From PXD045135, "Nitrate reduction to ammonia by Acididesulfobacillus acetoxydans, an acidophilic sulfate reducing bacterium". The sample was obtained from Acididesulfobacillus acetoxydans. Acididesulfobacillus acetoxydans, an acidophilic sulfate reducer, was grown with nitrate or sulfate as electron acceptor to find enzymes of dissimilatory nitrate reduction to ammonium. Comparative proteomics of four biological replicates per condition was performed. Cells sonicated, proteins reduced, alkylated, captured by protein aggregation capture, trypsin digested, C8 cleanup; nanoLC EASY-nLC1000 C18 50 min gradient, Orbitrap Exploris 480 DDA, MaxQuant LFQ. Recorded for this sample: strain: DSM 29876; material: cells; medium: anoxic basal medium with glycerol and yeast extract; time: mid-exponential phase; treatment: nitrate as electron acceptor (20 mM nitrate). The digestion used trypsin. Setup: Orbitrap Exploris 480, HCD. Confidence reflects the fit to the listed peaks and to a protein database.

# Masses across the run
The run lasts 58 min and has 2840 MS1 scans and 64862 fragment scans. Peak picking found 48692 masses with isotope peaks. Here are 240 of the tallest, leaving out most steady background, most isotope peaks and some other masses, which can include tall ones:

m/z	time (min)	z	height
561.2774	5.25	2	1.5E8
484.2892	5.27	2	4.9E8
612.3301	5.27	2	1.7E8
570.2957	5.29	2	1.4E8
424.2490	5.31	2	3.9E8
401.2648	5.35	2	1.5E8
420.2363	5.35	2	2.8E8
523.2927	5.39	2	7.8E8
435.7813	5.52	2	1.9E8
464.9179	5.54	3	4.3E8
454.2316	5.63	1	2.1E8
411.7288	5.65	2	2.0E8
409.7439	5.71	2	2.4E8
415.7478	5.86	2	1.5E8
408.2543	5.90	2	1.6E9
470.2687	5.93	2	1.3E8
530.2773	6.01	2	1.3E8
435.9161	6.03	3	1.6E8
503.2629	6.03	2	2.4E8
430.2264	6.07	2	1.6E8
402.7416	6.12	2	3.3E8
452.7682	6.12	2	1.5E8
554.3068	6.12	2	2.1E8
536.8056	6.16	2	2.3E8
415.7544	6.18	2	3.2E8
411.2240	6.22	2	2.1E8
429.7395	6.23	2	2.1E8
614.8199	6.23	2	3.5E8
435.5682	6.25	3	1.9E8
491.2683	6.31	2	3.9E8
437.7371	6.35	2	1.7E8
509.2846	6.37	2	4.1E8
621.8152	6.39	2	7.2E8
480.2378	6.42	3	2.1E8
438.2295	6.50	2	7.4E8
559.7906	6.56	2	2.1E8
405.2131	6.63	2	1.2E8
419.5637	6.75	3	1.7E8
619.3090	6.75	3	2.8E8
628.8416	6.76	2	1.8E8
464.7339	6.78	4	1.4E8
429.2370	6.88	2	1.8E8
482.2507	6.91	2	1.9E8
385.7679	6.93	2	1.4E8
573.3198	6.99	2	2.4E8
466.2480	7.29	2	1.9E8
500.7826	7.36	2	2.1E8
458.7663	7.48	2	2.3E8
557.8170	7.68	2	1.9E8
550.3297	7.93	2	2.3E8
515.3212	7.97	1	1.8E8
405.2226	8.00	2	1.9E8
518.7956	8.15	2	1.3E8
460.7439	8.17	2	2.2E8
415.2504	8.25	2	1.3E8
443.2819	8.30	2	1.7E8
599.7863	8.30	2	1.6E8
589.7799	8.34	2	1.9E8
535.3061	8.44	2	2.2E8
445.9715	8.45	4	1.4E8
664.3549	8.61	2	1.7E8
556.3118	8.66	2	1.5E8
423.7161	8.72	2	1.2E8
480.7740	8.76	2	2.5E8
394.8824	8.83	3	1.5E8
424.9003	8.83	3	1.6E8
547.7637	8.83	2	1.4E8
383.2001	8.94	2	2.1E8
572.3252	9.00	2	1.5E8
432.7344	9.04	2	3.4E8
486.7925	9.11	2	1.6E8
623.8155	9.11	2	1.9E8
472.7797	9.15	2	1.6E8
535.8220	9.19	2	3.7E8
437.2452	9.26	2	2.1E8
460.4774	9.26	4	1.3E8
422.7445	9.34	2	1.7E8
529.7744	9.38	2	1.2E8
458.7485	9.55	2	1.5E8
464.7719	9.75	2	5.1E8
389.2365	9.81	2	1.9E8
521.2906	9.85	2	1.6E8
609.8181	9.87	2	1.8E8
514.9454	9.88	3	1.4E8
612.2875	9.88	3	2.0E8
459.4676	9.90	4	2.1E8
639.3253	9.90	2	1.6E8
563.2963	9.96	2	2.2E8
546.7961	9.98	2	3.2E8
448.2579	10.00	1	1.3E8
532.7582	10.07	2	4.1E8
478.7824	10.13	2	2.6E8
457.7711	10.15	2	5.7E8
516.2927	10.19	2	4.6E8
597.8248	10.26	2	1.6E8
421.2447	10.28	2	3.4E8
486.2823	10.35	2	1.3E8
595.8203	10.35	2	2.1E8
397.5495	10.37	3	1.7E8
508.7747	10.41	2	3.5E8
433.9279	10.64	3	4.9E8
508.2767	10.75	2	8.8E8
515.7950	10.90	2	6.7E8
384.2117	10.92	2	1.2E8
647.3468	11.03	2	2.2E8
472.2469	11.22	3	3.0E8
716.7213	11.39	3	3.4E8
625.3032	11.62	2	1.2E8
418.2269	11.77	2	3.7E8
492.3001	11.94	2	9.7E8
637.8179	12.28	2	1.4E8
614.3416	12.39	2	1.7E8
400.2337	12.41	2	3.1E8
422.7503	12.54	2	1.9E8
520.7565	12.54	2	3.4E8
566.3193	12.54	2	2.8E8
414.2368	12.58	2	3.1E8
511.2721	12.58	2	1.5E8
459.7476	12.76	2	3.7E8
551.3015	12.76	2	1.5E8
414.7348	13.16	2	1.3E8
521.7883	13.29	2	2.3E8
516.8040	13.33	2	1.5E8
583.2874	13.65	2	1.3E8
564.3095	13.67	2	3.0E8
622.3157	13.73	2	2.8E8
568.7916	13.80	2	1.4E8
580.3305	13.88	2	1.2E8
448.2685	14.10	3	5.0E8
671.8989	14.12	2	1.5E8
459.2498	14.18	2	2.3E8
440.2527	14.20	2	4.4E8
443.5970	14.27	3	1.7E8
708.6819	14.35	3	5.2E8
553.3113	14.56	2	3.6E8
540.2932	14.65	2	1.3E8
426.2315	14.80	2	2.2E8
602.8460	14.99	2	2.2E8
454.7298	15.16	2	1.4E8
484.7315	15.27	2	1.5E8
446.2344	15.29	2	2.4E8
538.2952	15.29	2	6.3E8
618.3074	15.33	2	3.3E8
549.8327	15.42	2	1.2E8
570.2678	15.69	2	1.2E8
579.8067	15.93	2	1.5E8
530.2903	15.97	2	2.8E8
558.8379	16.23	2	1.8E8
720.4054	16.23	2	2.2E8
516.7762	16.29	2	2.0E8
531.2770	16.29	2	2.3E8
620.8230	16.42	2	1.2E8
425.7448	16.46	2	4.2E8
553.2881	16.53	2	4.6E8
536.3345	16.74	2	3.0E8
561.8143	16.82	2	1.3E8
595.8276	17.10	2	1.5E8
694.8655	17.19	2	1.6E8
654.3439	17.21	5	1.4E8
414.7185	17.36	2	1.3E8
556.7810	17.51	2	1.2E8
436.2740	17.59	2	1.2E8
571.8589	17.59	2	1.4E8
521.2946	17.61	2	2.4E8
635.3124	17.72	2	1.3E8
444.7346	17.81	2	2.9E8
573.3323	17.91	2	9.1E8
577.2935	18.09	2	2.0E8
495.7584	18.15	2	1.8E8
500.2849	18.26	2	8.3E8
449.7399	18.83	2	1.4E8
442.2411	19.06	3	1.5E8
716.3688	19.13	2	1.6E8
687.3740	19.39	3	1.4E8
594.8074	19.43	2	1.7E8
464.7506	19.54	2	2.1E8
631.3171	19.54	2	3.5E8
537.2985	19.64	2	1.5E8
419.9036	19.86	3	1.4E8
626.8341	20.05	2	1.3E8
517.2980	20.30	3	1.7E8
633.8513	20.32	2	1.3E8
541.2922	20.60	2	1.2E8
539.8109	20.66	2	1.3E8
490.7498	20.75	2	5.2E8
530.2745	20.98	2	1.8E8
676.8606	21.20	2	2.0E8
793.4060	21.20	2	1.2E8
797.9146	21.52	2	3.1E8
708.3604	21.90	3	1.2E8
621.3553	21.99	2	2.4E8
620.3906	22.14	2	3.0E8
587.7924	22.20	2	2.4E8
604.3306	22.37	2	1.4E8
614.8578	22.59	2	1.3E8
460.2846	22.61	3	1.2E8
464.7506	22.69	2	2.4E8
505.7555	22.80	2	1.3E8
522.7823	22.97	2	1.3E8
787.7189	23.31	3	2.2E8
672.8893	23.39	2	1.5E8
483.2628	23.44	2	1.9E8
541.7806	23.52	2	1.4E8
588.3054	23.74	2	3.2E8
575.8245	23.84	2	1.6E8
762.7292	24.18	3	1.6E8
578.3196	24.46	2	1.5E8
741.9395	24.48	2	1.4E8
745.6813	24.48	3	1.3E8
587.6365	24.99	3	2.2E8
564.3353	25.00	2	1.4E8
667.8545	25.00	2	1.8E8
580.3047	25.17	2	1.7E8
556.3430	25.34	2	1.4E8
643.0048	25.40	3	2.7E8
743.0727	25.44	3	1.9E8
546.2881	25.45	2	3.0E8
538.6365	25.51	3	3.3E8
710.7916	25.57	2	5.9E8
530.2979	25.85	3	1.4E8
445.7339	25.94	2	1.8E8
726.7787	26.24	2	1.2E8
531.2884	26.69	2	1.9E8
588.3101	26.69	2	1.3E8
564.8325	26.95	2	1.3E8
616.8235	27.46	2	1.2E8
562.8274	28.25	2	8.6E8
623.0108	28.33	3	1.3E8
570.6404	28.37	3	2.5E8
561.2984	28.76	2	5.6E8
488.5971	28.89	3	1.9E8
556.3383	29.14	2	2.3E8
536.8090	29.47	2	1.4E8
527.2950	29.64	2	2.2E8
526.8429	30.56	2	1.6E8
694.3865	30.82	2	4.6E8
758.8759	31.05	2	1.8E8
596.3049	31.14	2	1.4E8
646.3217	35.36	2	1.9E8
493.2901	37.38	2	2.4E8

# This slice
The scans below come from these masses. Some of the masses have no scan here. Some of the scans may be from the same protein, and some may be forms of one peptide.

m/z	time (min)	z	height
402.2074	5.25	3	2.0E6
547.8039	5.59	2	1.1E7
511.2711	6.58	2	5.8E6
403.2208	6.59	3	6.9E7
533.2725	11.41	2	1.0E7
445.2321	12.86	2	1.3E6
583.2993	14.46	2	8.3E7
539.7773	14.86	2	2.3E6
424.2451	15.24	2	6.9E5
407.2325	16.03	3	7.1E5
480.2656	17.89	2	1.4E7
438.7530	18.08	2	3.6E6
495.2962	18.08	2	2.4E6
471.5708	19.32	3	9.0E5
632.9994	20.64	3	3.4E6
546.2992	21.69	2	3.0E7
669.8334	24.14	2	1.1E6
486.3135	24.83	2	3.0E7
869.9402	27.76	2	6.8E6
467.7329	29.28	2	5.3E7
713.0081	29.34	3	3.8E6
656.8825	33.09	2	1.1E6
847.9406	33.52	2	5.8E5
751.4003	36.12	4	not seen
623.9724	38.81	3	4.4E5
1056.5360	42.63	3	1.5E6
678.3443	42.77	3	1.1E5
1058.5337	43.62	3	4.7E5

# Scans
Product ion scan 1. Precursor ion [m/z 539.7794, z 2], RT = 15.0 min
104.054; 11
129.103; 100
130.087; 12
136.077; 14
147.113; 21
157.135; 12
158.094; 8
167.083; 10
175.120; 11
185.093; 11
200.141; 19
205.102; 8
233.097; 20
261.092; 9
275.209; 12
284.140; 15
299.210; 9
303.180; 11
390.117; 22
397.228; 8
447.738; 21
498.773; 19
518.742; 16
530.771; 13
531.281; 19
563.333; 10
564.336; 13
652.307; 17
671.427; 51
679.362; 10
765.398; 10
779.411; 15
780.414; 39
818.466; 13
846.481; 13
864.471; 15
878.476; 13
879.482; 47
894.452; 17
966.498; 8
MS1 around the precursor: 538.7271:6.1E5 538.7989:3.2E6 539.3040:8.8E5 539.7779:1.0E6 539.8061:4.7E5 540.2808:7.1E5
What it could be: {"EMM[Oxidation]PWLKK": "confident, 99%"}
From: Ketol-acid reductoisomerase (NADP(+)) (ilvC, A0A8S0XBV1)
Assignments:
147.11,y1
275.21,y2
671.43,y5
818.47,y6
261.09,b2
129.10,y1-H2O
130.09,y1-NH3
390.12,b3-H2O
233.10,a2
530.77,parent-H2O++
397.23,int PWL
104.05,immonium M

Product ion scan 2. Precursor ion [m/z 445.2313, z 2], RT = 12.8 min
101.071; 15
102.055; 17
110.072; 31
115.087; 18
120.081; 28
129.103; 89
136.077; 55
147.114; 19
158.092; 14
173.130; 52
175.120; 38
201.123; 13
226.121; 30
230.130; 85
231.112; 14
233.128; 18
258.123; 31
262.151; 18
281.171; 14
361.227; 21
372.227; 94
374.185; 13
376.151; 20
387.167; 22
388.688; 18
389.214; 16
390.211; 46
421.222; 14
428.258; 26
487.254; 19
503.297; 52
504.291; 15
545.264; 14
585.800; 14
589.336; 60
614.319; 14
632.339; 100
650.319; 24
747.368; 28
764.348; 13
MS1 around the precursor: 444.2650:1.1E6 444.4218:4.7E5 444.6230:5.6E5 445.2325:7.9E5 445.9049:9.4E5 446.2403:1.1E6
What it could be: {"QFE[Dehydrated]IQSR": "possible, 50%", "something unlisted": "possible, 50%"}
From: Maebl (DEACI_1944, A0A8S0WQ07), if the peptide is right
Assignments:
175.12,y1
262.15,y2
390.21,y3
503.30,y4
614.32,y5
387.17,b3
158.09,y1-NH3
258.12,b2-H2O
101.07,a1
120.08,immonium F

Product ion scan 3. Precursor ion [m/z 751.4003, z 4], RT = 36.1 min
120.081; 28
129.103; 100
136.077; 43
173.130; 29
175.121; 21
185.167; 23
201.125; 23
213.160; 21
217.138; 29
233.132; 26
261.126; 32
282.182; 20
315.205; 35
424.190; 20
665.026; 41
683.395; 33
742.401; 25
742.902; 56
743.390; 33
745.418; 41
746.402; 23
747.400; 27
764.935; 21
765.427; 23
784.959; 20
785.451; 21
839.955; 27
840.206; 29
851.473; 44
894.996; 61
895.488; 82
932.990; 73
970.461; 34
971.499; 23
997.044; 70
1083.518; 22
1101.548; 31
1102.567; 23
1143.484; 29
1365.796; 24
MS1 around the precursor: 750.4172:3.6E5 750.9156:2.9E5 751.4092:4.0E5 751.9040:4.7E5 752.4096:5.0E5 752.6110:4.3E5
What it could be: {"ALEWLKDNMIPYYPLGVQKAPEEVKA": "possible, 60%", "something unlisted": "possible, 40%"}
From: Ketoisovalerate oxidoreductase subunit VorA (DEACI_2535, A0A8S0XY86), if the peptide is right
Assignments:
743.39,y7
1365.80,y13
683.40,y13++
764.94,y14++
895.00,y16++
1101.55,b9
201.13,y2-NH3
1083.52,b9-H2O
424.19,int PYY
136.08,immonium Y

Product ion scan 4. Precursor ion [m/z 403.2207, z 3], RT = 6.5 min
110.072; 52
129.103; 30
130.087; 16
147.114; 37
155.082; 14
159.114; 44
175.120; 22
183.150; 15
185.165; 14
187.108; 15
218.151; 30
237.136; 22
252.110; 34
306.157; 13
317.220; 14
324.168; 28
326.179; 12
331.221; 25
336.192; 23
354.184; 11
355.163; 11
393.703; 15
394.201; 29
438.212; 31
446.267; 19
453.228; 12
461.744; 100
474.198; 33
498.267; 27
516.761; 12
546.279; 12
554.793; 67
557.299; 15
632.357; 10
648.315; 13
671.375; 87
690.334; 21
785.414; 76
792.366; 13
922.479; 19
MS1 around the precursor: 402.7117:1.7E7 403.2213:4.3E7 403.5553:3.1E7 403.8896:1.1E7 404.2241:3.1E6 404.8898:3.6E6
What it could be: {"VSVHNPQEVAK": "confident, 99%"}
From: Ketoisovalerate oxidoreductase subunit VorA (DEACI_2535, A0A8S0XY86)
Assignments:
147.11,y1
218.15,y2
317.22,y3
159.11,y3++
446.27,y4
671.38,y6
336.19,y6++
785.41,y7
922.48,y8
461.74,y8++
554.79,y10++
187.11,b2
129.10,y1-H2O
130.09,y1-NH3
557.30,y5-NH3
453.23,y8-NH3++
546.28,y10-NH3++
237.14,int VH
252.11,int HN
306.16,int SVH-H2O
324.17,int SVH
355.16,int PQE
438.21,int SVHN
110.07,immonium H

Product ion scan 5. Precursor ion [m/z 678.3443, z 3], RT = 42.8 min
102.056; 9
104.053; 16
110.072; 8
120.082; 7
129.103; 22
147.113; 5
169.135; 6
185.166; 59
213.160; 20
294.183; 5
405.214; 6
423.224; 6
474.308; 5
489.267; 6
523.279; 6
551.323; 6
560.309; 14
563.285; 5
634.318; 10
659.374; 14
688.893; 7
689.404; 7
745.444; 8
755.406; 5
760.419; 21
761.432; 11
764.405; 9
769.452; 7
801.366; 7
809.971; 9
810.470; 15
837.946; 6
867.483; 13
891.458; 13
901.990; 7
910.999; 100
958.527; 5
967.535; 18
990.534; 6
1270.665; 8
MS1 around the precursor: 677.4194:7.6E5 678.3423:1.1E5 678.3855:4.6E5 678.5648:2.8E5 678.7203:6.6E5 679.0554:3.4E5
What it could be: {"WSQAEAAGLEVMTVAEAAAK": "probable, 90%"}
From: Ketol-acid reductoisomerase (NADP(+)) (ilvC, A0A8S0XBV1)
Assignments:
147.11,y1
489.27,y5
560.31,y6
659.37,y7
760.42,y8
891.46,y9
990.53,y10
801.37,b8
129.10,y1-H2O
102.06,immonium E
104.05,immonium M

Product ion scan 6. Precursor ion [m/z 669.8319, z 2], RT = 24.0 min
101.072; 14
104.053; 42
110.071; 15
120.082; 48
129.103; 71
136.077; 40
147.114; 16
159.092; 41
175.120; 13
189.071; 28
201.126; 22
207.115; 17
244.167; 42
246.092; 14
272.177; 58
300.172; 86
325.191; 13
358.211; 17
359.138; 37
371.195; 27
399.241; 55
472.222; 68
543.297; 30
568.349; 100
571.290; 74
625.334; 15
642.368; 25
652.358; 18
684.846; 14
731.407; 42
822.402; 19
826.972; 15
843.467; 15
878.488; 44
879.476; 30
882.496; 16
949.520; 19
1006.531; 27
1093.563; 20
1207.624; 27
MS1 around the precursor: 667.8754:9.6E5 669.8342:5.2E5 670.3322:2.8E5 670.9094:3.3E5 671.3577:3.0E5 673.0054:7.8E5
What it could be: {"MGGSGAFYPLNPK": "confident, 99%"}
From: Carbon monoxide dehydrogenase accessory protein CooC (DEACI_1306, A0A8S0X5P8)
Assignments:
147.11,y1
244.17,y2
358.21,y3
568.35,y5
731.41,y6
878.49,y7
949.52,y8
1006.53,y9
1093.56,y10
1207.62,y12
189.07,b2
246.09,b3
129.10,y1-H2O
325.19,int PLN
104.05,immonium M
120.08,immonium F
136.08,immonium Y

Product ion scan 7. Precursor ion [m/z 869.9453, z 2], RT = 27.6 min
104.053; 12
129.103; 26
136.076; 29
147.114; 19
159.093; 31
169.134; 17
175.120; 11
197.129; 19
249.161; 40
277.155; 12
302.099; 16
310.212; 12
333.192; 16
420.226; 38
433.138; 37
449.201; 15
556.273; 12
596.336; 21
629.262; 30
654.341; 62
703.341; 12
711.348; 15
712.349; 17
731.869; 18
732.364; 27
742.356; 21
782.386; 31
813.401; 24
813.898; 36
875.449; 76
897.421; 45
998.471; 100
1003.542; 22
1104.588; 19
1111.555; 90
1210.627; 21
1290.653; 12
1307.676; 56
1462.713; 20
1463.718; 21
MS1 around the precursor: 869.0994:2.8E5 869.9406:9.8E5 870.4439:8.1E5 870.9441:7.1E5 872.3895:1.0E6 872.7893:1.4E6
What it could be: {"IYGDWTKPQMVSWK": "confident, 99%"}
From: Maebl (DEACI_1944, A0A8S0WQ07)
Assignments:
147.11,y1
333.19,y2
420.23,y3
875.45,y7
1003.54,y8
1104.59,y9
1290.65,y10
703.34,y11++
1462.71,y12
731.87,y12++
813.40,y13++
277.16,b2
449.20,b4
129.10,y1-H2O
249.16,a2
104.05,immonium M
136.08,immonium Y
159.09,immonium W
732.36,y12++ M+1
813.90,y13++ M+1
1463.72,y12 M+1

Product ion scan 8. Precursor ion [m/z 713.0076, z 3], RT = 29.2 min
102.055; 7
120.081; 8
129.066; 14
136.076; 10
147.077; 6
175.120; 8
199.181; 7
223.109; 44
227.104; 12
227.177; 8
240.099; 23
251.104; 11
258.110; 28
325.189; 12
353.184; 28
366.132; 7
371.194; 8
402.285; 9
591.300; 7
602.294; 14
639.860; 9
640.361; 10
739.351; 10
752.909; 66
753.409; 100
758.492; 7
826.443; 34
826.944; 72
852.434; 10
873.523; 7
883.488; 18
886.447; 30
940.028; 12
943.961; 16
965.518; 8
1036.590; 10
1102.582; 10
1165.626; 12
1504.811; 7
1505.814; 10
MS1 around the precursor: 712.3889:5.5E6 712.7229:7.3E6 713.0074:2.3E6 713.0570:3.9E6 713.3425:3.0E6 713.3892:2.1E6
What it could be: none found

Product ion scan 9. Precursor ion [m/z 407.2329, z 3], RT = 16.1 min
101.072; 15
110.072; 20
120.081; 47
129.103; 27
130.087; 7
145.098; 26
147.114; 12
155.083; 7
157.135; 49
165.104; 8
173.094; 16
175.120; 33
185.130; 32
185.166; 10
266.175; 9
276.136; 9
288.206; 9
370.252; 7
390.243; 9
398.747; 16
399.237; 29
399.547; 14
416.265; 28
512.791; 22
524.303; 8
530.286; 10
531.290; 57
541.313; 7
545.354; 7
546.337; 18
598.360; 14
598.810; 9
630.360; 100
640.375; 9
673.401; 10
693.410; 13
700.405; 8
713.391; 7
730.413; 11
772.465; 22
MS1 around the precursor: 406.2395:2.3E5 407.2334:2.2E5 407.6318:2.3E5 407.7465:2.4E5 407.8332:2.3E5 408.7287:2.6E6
What it could be: {"TAFQVQLERK": "likely, 75%", "something unlisted": "unlikely, 25%"}
From: Ketoisovalerate oxidoreductase subunit VorA (DEACI_2535, A0A8S0XY86), if the peptide is right
Assignments:
147.11,y1
673.40,y5
772.47,y6
524.30,y8++
173.09,b2
129.10,y1-H2O
130.09,y1-NH3
155.08,b2-H2O
145.10,a2
399.24,int LER
101.07,immonium Q
120.08,immonium F

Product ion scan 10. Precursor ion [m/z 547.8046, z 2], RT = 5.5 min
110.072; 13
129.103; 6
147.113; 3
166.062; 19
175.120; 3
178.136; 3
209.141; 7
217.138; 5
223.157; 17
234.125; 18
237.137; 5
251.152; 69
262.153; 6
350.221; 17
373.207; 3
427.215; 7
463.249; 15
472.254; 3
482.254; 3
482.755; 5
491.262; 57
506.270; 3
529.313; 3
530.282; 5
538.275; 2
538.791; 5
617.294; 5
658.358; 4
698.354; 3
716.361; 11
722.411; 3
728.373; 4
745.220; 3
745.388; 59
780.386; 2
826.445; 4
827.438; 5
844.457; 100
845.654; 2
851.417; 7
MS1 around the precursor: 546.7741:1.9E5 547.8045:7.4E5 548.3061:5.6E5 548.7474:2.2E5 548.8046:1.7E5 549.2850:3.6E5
What it could be: {"LHVSERPEK": "confident, 99%"}
From: Maebl (DEACI_1944, A0A8S0WQ07)
Assignments:
147.11,y1
373.21,y3
529.31,y4
658.36,y5
745.39,y6
844.46,y7
491.26,y8++
251.15,b2
350.22,b3
129.10,y1-H2O
826.45,y7-H2O
827.44,y7-NH3
482.25,y8-H2O++
223.16,a2
209.14,int HV-CO
237.14,int HV
472.25,int VSER
110.07,immonium H

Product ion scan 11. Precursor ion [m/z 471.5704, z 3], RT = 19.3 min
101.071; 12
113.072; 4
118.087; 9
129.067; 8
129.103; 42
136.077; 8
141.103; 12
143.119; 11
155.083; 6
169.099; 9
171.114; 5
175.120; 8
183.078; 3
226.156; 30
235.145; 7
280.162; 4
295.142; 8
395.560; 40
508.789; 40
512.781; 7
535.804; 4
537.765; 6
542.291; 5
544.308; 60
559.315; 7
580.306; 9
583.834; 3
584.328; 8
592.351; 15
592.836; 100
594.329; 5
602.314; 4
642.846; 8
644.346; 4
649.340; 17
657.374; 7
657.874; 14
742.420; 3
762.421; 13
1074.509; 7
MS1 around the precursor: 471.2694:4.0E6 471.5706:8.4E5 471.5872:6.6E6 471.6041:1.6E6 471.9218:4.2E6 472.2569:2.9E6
What it could be: {"EAGMYVIGMGEKK": "probable, 90%"}
From: Maebl (DEACI_1944, A0A8S0WQ07)
Assignments:
649.34,y6
762.42,y7
512.78,y9++
129.10,y1-H2O
183.08,b2-H2O
136.08,immonium Y

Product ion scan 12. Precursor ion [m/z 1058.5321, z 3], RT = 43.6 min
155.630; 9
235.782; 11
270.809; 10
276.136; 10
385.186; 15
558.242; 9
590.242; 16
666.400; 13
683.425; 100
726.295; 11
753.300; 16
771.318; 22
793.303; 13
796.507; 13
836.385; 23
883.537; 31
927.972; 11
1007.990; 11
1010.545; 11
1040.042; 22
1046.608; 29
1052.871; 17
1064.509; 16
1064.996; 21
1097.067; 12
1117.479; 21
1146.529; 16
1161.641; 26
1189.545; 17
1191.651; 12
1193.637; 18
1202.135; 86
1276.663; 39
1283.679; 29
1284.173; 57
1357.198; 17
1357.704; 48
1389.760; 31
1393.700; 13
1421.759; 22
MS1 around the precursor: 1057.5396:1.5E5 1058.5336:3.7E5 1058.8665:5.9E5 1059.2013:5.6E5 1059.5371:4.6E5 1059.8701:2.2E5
What it could be: {"MGGSGAFYPLNPKVDDILDDYSIPLGQIR plus a sodium ion in place of a proton (+21.982 Da), site not determined": "possible, 40%", "something unlisted": "possible, 60%"}
From: Carbon monoxide dehydrogenase accessory protein CooC (DEACI_1306, A0A8S0X5P8), if the peptide is right
Assignments:
683.43,y6
796.51,y7
883.54,y8
1046.61,y9
1161.64,y10
1276.66,y11
1389.76,y12
1040.04,y18++
1097.07,y19++
1202.14,y21++
1283.68,y22++
1357.20,y23++
771.32,b8
836.39,b16++
1064.51,b20++
1189.55,b22++
666.40,y6-NH3
1193.64,y21-NH3++
590.24,b7-H2O
753.30,b8-H2O
1052.87,parent-NH3+++
276.14,int GAF
1284.17,y22++ M+1
1357.70,y23++ M+1

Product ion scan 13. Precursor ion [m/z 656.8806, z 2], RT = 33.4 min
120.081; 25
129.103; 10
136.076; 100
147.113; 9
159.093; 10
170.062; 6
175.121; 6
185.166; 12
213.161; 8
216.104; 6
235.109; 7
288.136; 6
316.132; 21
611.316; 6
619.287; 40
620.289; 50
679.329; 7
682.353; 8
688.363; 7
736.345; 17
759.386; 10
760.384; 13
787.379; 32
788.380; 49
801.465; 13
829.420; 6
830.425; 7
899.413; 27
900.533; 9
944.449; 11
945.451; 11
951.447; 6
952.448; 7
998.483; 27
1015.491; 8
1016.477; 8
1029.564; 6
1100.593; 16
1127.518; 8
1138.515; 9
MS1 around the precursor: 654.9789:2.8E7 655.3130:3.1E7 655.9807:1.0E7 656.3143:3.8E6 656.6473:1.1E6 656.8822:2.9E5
What it could be: {"LVAEVIDELGVR": "probable, 90%"}
From: Ketoisovalerate oxidoreductase subunit VorA (DEACI_2535, A0A8S0XY86)
Assignments:
175.12,y1
688.36,y6
801.47,y7
900.53,y8
1029.56,y9
1100.59,y10
213.16,b2
185.17,a2

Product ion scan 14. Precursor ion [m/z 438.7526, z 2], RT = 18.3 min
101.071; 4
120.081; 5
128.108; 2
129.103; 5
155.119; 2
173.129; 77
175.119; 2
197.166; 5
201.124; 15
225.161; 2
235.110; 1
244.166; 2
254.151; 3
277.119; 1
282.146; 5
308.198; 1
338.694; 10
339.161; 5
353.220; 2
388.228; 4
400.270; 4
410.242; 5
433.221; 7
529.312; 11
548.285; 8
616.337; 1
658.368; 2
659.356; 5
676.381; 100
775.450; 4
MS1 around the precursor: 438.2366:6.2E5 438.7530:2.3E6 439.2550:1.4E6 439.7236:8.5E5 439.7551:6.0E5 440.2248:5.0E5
What it could be: {"TVFERPK": "confident, 99%"}
From: Ketoisovalerate oxidoreductase subunit VorA (DEACI_2535, A0A8S0XY86)
Assignments:
244.17,y2
400.27,y3
529.31,y4
676.38,y5
338.69,y5++
775.45,y6
388.23,y6++
201.12,b2
129.10,y1-H2O
658.37,y5-H2O
659.36,y5-NH3
173.13,a2
277.12,int FE
433.22,int FER
120.08,immonium F

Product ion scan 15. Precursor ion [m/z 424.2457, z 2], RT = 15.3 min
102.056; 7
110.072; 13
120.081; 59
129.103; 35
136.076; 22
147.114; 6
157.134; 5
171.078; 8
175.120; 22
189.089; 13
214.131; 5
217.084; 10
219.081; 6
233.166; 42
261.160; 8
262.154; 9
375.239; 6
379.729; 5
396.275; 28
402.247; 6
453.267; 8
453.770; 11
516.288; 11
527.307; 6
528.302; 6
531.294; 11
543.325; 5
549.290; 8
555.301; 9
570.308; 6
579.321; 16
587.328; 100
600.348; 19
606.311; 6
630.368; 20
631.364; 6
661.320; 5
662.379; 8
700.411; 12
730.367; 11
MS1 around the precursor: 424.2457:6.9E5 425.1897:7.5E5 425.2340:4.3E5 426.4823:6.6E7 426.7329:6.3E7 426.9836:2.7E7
What it could be: {"FIANLNR": "confident, 99%"}
From: Deacetylase LmbE-like domain protein (DEACI_0216, A0A8S0X2Y1)
Assignments:
175.12,y1
402.25,y3
516.29,y4
587.33,y5
700.41,y6
261.16,b2
233.17,a2
120.08,immonium F

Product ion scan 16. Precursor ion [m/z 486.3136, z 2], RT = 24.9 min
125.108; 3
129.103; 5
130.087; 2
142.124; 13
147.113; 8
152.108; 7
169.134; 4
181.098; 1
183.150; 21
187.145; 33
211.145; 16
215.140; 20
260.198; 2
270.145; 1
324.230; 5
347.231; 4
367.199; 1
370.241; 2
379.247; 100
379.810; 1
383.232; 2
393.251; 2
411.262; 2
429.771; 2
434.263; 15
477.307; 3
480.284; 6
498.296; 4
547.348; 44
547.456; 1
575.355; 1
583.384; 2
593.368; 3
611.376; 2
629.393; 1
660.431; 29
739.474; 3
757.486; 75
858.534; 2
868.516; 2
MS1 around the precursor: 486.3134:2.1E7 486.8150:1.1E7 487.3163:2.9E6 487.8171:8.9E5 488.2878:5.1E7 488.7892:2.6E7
What it could be: {"LTPLISSLK": "confident, 99%"}
From: Maebl (DEACI_1944, A0A8S0WQ07)
Assignments:
147.11,y1
260.20,y2
347.23,y3
434.26,y4
547.35,y5
660.43,y6
757.49,y7
379.25,y7++
858.53,y8
429.77,y8++
215.14,b2
129.10,y1-H2O
130.09,y1-NH3
739.47,y7-H2O
370.24,y7-H2O++
187.15,a2
477.31,parent-H2O++
183.15,int PL-CO
211.15,int PL
324.23,int PLI
411.26,int PLIS
498.30,int PLISS
611.38,int PLISSL

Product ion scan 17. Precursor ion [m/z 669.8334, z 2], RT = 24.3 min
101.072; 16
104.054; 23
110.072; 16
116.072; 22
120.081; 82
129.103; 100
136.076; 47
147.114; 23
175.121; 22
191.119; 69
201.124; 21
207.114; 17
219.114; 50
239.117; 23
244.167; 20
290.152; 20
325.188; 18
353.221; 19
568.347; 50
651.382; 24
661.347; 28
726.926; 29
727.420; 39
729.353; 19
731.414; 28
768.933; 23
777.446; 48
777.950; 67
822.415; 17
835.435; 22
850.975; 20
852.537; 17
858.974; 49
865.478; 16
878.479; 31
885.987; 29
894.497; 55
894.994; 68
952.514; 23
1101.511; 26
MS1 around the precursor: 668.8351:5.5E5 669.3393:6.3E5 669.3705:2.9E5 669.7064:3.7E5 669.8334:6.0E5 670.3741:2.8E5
Same precursor as scan 6 and at about the same time. Shared peaks include that scan's y1, y2, y5, y6 and y7.
What it could be: {"MGGSGAFYPLNPK": "probable, 90%"}
From: Carbon monoxide dehydrogenase accessory protein CooC (DEACI_1306, A0A8S0X5P8)
Assignments:
147.11,y1
244.17,y2
568.35,y5
731.41,y6
878.48,y7
129.10,y1-H2O
325.19,int PLN
104.05,immonium M
120.08,immonium F
136.08,immonium Y

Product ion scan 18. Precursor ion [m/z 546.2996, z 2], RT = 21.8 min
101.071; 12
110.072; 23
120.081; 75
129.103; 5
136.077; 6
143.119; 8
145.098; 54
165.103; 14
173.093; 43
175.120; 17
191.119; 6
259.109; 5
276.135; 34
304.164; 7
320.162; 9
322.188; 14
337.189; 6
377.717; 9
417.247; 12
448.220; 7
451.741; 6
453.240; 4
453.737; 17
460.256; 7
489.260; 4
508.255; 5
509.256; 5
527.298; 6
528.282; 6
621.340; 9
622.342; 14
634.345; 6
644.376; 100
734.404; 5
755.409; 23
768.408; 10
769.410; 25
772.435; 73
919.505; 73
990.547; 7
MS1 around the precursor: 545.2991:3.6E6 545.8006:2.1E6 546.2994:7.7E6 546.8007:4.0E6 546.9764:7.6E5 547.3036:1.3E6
What it could be: {"TAFQVQLER": "confident, 99%"}
From: Ketoisovalerate oxidoreductase subunit VorA (DEACI_2535, A0A8S0XY86)
Assignments:
175.12,y1
304.16,y2
417.25,y3
644.38,y5
772.44,y6
919.51,y7
460.26,y7++
990.55,y8
173.09,b2
320.16,b3
448.22,b4
527.30,y4-H2O
528.28,y4-NH3
755.41,y6-NH3
377.72,y6-H2O++
451.74,y7-NH3++
145.10,a2
276.14,int FQ
101.07,immonium Q
120.08,immonium F
Probable second peptide in the scan: LAHFIGEFR (2+), giving b3 322.19, y4 508.26, y5 621.34, b7 768.41

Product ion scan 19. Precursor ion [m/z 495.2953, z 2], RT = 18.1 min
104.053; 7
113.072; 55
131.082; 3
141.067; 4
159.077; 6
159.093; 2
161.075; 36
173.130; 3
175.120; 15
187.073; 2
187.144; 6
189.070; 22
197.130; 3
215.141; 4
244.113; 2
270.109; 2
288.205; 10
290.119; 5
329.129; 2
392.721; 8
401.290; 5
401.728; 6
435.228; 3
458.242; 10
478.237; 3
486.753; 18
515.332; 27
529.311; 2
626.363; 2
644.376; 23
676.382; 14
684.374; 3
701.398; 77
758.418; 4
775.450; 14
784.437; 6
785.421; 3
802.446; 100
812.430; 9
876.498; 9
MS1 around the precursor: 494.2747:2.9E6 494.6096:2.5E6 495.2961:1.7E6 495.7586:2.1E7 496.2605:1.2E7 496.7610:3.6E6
Compared with scan 14, this peptide measures about 113.09 Da heavier. The two peak together, so the shorter may have broken off the longer in the ion source. Recurring here: scan 14's y4, y5 and y6.
What it could be: {"ITVFERPK": "probable, 90%"}
From: Ketoisovalerate oxidoreductase subunit VorA (DEACI_2535, A0A8S0XY86)
Assignments:
529.31,y4
676.38,y5
775.45,y6
876.50,y7
215.14,b2
758.42,y6-NH3
197.13,b2-H2O
187.14,a2
Probable second peptide in the scan: GMTGENLLR (2+), giving y1 175.12, b2 189.07, y2 288.21, b3 290.12, y3 401.29, y4 515.33, y5 644.38, y6 701.40, y7 802.45

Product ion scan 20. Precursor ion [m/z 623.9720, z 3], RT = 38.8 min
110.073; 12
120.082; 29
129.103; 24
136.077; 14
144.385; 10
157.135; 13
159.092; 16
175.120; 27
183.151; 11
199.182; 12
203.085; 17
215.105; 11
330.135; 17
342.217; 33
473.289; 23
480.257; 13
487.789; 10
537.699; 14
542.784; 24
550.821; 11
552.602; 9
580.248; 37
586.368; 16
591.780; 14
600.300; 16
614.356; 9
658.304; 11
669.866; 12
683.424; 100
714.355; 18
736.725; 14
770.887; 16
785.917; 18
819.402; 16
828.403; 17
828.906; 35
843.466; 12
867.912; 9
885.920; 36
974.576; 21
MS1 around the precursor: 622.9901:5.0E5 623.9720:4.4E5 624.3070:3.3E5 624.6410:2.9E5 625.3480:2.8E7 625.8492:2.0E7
What it could be: {"VDDILDDYSIPLGQIR plus a calcium ion in place of two protons (+37.947 Da), site not determined": "probable, 90%"}
From: Carbon monoxide dehydrogenase accessory protein CooC (DEACI_1306, A0A8S0X5P8)
Assignments:
175.12,y1
473.29,y4
586.37,y5
683.42,y6
342.22,y6++
600.30,y10++
714.36,y12++
770.89,y13++
828.40,y14++
885.92,y15++
215.11,b2
330.14,b3
591.78,y10-NH3++
819.40,y14-H2O++
136.08,immonium Y

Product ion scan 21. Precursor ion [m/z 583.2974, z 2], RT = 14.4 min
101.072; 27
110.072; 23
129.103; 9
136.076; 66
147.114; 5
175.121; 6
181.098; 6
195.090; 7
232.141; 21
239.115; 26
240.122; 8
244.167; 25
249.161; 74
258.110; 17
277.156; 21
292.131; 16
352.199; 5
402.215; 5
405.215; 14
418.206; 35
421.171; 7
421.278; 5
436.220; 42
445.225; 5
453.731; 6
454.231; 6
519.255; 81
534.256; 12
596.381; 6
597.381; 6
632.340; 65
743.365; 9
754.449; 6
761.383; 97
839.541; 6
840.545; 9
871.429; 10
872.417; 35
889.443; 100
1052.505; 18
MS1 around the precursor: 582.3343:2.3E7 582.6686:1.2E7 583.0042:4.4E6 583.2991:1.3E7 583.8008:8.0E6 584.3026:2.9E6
What it could be: {"LYQEITGEGR": "confident, 99%"}
From: Carbon monoxide dehydrogenase accessory protein CooC (DEACI_1306, A0A8S0X5P8)
Assignments:
175.12,y1
232.14,y2
418.21,y4
519.26,y5
632.34,y6
761.38,y7
889.44,y8
445.23,y8++
1052.51,y9
277.16,b2
405.22,b3
534.26,b4
743.37,y7-H2O
871.43,y8-H2O
872.42,y8-NH3
436.22,y8-H2O++
249.16,a2
258.11,int QE
292.13,int YQ
421.17,int YQE
101.07,immonium Q
136.08,immonium Y

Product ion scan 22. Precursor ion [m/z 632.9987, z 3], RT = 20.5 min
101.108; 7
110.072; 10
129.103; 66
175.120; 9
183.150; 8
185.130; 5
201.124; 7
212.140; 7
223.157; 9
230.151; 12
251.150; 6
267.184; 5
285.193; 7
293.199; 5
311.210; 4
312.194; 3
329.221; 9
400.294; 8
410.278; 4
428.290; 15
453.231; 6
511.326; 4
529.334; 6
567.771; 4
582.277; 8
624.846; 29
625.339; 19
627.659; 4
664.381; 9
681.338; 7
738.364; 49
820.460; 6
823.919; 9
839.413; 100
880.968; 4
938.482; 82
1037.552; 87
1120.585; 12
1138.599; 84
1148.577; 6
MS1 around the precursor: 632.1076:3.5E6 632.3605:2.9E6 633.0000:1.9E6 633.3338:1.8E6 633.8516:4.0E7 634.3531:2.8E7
What it could be: {"HIFDEIANHGVPTYKR": "probable, 90%"}
From: Maebl (DEACI_1944, A0A8S0WQ07)
Assignments:
175.12,y1
664.38,y5
820.46,y7
823.92,y14++
251.15,b2
567.77,b10++
223.16,a2
101.11,immonium K
110.07,immonium H
Probable second peptide in the scan: KTVVTGVEMFR (2+), giving b2 230.15, b3 329.22, b4 428.29, y3 453.23, b5 529.33, y5 681.34, y6 738.36, y7 839.41, y8 938.48, y9 1037.55, y10 1138.60

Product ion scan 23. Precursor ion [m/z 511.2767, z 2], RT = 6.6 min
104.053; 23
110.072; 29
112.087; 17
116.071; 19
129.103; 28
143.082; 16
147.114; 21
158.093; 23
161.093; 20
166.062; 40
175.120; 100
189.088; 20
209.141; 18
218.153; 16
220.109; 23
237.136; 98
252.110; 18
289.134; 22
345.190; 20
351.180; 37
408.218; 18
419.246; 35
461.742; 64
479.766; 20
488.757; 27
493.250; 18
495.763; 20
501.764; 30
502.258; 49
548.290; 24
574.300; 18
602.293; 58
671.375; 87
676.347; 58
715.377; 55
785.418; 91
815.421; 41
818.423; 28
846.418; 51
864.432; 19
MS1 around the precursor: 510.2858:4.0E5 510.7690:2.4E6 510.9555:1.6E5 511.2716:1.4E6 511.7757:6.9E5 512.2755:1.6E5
Relative to scan 4, the neutral mass is about 186.10 Da lighter. Recurring here: that scan's y1, y2, y6, y7 and y8++.
What it could be: {"VHNPQEVAK": "confident, 99%"}
From: Ketoisovalerate oxidoreductase subunit VorA (DEACI_2535, A0A8S0XY86)
Assignments:
147.11,y1
218.15,y2
671.38,y6
785.42,y7
461.74,y8++
237.14,b2
351.18,b3
129.10,y1-H2O
209.14,a2
110.07,immonium H

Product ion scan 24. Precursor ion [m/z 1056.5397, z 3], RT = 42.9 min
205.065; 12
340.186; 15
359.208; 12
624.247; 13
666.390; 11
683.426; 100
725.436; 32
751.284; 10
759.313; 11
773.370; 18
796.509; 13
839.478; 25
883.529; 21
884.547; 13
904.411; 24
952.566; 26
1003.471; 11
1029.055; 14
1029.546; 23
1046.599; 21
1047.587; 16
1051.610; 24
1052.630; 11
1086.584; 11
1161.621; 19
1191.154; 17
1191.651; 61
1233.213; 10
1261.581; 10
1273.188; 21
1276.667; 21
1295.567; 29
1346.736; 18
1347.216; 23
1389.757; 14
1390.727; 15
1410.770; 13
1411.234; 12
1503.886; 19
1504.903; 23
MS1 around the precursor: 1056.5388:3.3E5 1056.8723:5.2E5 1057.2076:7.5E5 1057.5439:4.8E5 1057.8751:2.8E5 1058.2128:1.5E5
What it could be: {"M[Oxidation]GGSGAFYPLNPKVDDILDDYSIPLGQIR": "probable, 90%"}
From: Carbon monoxide dehydrogenase accessory protein CooC (DEACI_1306, A0A8S0X5P8)
Assignments:
683.43,y6
796.51,y7
883.53,y8
1046.60,y9
1161.62,y10
1276.67,y11
1389.76,y12
1029.06,y18++
1191.15,y21++
205.07,b2
624.25,b7
666.39,y6-NH3
Probable second peptide in the scan: IMRQEDM[Oxidation]PFMPDGTPIEIVLNPLGVPSR (3+), giving y3 359.21, y7 725.44, b6 773.37, y8 839.48, y9 952.57, b10 1295.57

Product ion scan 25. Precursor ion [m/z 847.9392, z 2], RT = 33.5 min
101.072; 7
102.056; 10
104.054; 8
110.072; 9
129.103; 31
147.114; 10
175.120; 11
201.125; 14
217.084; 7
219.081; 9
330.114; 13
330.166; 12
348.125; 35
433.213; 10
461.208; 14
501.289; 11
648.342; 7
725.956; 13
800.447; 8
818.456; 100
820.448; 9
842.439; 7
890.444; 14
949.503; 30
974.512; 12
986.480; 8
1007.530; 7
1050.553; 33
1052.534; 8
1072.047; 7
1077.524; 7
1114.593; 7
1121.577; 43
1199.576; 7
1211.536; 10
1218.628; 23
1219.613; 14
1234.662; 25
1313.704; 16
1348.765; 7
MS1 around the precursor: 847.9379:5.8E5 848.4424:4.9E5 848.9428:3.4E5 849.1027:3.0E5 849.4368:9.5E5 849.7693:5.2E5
What it could be: {"MSEILATMPGAAYIAR": "confident, 99%"}
From: Ketoisovalerate oxidoreductase subunit VorA (DEACI_2535, A0A8S0XY86)
Assignments:
175.12,y1
818.46,y8
949.50,y9
1050.55,y10
1121.58,y11
1234.66,y12
219.08,b2
348.13,b3
461.21,b4
330.11,b3-H2O
433.21,a4
217.08,int SE
330.17,int SEI
102.06,immonium E
104.05,immonium M

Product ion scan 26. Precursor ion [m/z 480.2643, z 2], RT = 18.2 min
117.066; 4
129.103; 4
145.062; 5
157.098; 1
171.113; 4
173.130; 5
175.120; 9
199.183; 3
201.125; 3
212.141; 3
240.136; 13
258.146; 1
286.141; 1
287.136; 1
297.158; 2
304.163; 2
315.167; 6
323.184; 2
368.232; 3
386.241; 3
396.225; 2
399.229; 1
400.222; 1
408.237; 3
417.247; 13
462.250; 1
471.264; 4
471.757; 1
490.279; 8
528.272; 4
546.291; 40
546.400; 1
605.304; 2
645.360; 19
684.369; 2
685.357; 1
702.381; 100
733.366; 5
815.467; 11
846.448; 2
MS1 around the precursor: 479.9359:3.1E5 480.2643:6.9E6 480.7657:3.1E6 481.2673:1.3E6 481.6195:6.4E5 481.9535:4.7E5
What it could be: {"GSLGVELER": "confident, 99%"}
From: Carbon monoxide dehydrogenase accessory protein CooC (DEACI_1306, A0A8S0X5P8)
Assignments:
175.12,y1
304.16,y2
417.25,y3
546.29,y4
645.36,y5
323.18,y5++
702.38,y6
815.47,y7
408.24,y7++
145.06,b2
258.15,b3
315.17,b4
287.14,y2-NH3
400.22,y3-NH3
684.37,y6-H2O
685.36,y6-NH3
240.14,b3-H2O
297.16,b4-H2O
396.23,b5-H2O
117.07,a2
471.26,parent-H2O++
129.10,int GV-CO
157.10,int GV
171.11,int LG
173.13,int SL-CO
201.13,int SL
286.14,int GVE

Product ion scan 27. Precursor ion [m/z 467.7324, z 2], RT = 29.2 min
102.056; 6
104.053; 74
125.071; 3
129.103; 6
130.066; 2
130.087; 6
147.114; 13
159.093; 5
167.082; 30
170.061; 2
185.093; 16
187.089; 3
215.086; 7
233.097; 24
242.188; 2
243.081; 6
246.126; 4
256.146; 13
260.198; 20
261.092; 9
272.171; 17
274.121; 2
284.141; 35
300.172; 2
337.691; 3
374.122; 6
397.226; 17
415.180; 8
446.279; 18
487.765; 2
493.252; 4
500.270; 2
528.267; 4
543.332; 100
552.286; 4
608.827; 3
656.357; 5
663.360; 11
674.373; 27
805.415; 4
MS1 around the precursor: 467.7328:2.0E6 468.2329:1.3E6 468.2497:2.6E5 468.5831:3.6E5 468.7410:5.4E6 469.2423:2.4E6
Relative to scan 1, the neutral mass is about 144.09 Da lighter. Shared peaks include that scan's b2 and y1. Shifted by that mass: scan 1's y6 to 674.37 (y5 here).
What it could be: {"EMMPWLK": "confident, 99%"}
From: Ketol-acid reductoisomerase (NADP(+)) (ilvC, A0A8S0XBV1)
Assignments:
147.11,y1
260.20,y2
446.28,y3
543.33,y4
272.17,y4++
674.37,y5
337.69,y5++
805.42,y6
261.09,b2
129.10,y1-H2O
130.09,y1-NH3
242.19,y2-H2O
243.08,b2-H2O
374.12,b3-H2O
102.06,a1
233.10,a2
256.15,int PW-CO
284.14,int PW
300.17,int WL
397.23,int PWL
415.18,int MPW
528.27,int MPWL
104.05,immonium M
159.09,immonium W

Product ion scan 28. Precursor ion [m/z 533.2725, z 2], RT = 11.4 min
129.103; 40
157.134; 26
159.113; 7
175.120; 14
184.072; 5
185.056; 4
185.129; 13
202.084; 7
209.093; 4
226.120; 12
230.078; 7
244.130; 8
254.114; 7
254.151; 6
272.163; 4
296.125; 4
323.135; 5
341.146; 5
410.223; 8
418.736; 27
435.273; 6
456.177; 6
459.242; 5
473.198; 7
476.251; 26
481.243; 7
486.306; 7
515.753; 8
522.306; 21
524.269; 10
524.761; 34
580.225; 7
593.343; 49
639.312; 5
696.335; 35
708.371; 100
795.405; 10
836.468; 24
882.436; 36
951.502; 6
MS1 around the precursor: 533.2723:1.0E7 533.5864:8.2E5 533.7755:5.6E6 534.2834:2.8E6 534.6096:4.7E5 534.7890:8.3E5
What it could be: {"NDKDASFLR": "confident, 99%"}
From: Carbon monoxide dehydrogenase accessory protein CooC (DEACI_1306, A0A8S0X5P8)
Assignments:
175.12,y1
435.27,y3
522.31,y4
593.34,y5
708.37,y6
836.47,y7
418.74,y7++
951.50,y8
476.25,y8++
230.08,b2
473.20,b4
410.22,y7-NH3++
341.15,b3-NH3
456.18,b4-NH3
202.08,a2
524.27,parent-H2O++
524.76,parent-NH3++
244.13,int DK
Probable second peptide in the scan: AISVGGGNYTK (2+), giving b2 185.13, b3 272.16, y6 639.31, y7 696.34, y8 795.41, y9 882.44

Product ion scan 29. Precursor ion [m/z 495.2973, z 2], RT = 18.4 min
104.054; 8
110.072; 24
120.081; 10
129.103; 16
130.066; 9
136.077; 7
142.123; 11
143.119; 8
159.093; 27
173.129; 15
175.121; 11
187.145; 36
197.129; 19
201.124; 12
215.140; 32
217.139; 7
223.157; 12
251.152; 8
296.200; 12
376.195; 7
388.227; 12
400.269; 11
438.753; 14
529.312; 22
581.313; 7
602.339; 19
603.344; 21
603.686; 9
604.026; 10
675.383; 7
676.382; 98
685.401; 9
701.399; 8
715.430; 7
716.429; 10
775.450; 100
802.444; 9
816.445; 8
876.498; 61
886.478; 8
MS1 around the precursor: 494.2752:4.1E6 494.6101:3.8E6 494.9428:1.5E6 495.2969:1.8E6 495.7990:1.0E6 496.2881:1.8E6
The same precursor as scan 19 and at about the same time. The peaks in common include scan 19's b2, y4, y5, y6 and y7.
What it could be: {"ITVFERPK": "confident, 99%"}
From: Ketoisovalerate oxidoreductase subunit VorA (DEACI_2535, A0A8S0XY86)
Assignments:
400.27,y3
529.31,y4
676.38,y5
775.45,y6
388.23,y6++
876.50,y7
438.75,y7++
215.14,b2
129.10,y1-H2O
197.13,b2-H2O
296.20,b3-H2O
187.15,a2
173.13,int TV-CO
201.12,int TV
120.08,immonium F

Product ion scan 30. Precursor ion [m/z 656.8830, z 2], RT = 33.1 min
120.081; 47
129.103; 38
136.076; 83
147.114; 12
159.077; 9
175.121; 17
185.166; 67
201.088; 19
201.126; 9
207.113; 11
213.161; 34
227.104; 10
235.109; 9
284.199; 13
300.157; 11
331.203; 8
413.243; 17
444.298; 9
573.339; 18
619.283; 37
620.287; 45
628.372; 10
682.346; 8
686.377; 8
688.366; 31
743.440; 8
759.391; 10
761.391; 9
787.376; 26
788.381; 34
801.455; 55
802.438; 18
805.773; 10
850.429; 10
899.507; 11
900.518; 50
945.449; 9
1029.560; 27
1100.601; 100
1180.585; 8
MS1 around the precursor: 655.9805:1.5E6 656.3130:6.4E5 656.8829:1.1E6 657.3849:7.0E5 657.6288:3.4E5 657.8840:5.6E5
Same precursor as scan 13 and at about the same time. The peaks in common include scan 13's b2, y1, y6, y7, y8, y9 and y10.
What it could be: {"LVAEVIDELGVR": "confident, 99%"}
From: Ketoisovalerate oxidoreductase subunit VorA (DEACI_2535, A0A8S0XY86)
Assignments:
175.12,y1
444.30,y4
573.34,y5
688.37,y6
801.46,y7
900.52,y8
1029.56,y9
1100.60,y10
213.16,b2
284.20,b3
413.24,b4
185.17,a2
201.09,int AE
300.16,int VAE

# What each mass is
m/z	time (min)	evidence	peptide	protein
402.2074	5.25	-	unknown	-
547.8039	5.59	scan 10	LHVSERPEK	Maebl (A0A8S0WQ07)
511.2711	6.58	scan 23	VHNPQEVAK	Ketoisovalerate oxidoreductase subunit VorA (A0A8S0XY86)
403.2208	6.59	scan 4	VSVHNPQEVAK	Ketoisovalerate oxidoreductase subunit VorA (A0A8S0XY86)
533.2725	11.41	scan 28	NDKDASFLR	Carbon monoxide dehydrogenase accessory protein CooC (A0A8S0X5P8)
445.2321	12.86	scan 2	QFE[Dehydrated]IQSR (only a guess)	Maebl (A0A8S0WQ07), if the peptide is right
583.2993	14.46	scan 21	LYQEITGEGR	Carbon monoxide dehydrogenase accessory protein CooC (A0A8S0X5P8)
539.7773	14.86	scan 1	EMM[Oxidation]PWLKK	ilvC
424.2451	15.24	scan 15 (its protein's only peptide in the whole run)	FIANLNR	Deacetylase LmbE-like domain protein (A0A8S0X2Y1) (rests on one peptide)
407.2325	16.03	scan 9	TAFQVQLERK (uncertain)	Ketoisovalerate oxidoreductase subunit VorA (A0A8S0XY86), if the peptide is right
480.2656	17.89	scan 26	GSLGVELER	Carbon monoxide dehydrogenase accessory protein CooC (A0A8S0X5P8)
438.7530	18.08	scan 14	TVFERPK	Ketoisovalerate oxidoreductase subunit VorA (A0A8S0XY86)
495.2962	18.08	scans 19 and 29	ITVFERPK	Ketoisovalerate oxidoreductase subunit VorA (A0A8S0XY86)
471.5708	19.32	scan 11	EAGMYVIGMGEKK	Maebl (A0A8S0WQ07)
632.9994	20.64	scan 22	HIFDEIANHGVPTYKR	Maebl (A0A8S0WQ07)
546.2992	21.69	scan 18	TAFQVQLER	Ketoisovalerate oxidoreductase subunit VorA (A0A8S0XY86)
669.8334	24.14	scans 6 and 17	MGGSGAFYPLNPK	Carbon monoxide dehydrogenase accessory protein CooC (A0A8S0X5P8)
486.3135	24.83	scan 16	LTPLISSLK	Maebl (A0A8S0WQ07)
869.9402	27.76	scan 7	IYGDWTKPQMVSWK	Maebl (A0A8S0WQ07)
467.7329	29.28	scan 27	EMMPWLK	ilvC
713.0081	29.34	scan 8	unknown	-
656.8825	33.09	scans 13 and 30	LVAEVIDELGVR	Ketoisovalerate oxidoreductase subunit VorA (A0A8S0XY86)
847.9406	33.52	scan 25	MSEILATMPGAAYIAR	Ketoisovalerate oxidoreductase subunit VorA (A0A8S0XY86)
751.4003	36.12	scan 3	ALEWLKDNMIPYYPLGVQKAPEEVKA (uncertain)	Ketoisovalerate oxidoreductase subunit VorA (A0A8S0XY86), if the peptide is right
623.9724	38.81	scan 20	VDDILDDYSIPLGQIR with a calcium ion in place of two protons (+37.947 Da) (unlocalised)	Carbon monoxide dehydrogenase accessory protein CooC (A0A8S0X5P8)
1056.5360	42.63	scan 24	M[Oxidation]GGSGAFYPLNPKVDDILDDYSIPLGQIR	Carbon monoxide dehydrogenase accessory protein CooC (A0A8S0X5P8)
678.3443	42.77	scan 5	WSQAEAAGLEVMTVAEAAAK	ilvC
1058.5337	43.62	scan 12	MGGSGAFYPLNPKVDDILDDYSIPLGQIR with a sodium ion in place of a proton (+21.982 Da) (unlocalised) (only a guess)	Carbon monoxide dehydrogenase accessory protein CooC (A0A8S0X5P8), if the peptide is right

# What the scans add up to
- Scans 1, 5 and 27: 3 peptides of Ketol-acid reductoisomerase (NADP(+)) (ilvC, A0A8S0XBV1). These scans cover residues 54-73 and 323-330 of its 333 residues.
- Scans 4, 13, 14, 18, 19, 23, 25, 29 and 30: 7 peptides of Ketoisovalerate oxidoreductase subunit VorA (DEACI_2535, A0A8S0XY86). These scans cover residues 2-9, 30-41, 160-186 and 193-201 of its 249 residues. Scans 3 and 9 may belong here too.
- Scans 6, 17, 20, 21, 24, 26 and 28: 6 peptides of Carbon monoxide dehydrogenase accessory protein CooC (DEACI_1306, A0A8S0X5P8). These scans cover residues 70-98, 195-203 and 235-253 of its 253 residues. Scan 12 may belong here too.
- Scans 7, 10, 11, 16 and 22: 5 peptides of Maebl (DEACI_1944, A0A8S0WQ07). These scans cover residues 23-52, 113-125, 153-161 and 219-227 of its 253 residues. Scan 2 may belong here too.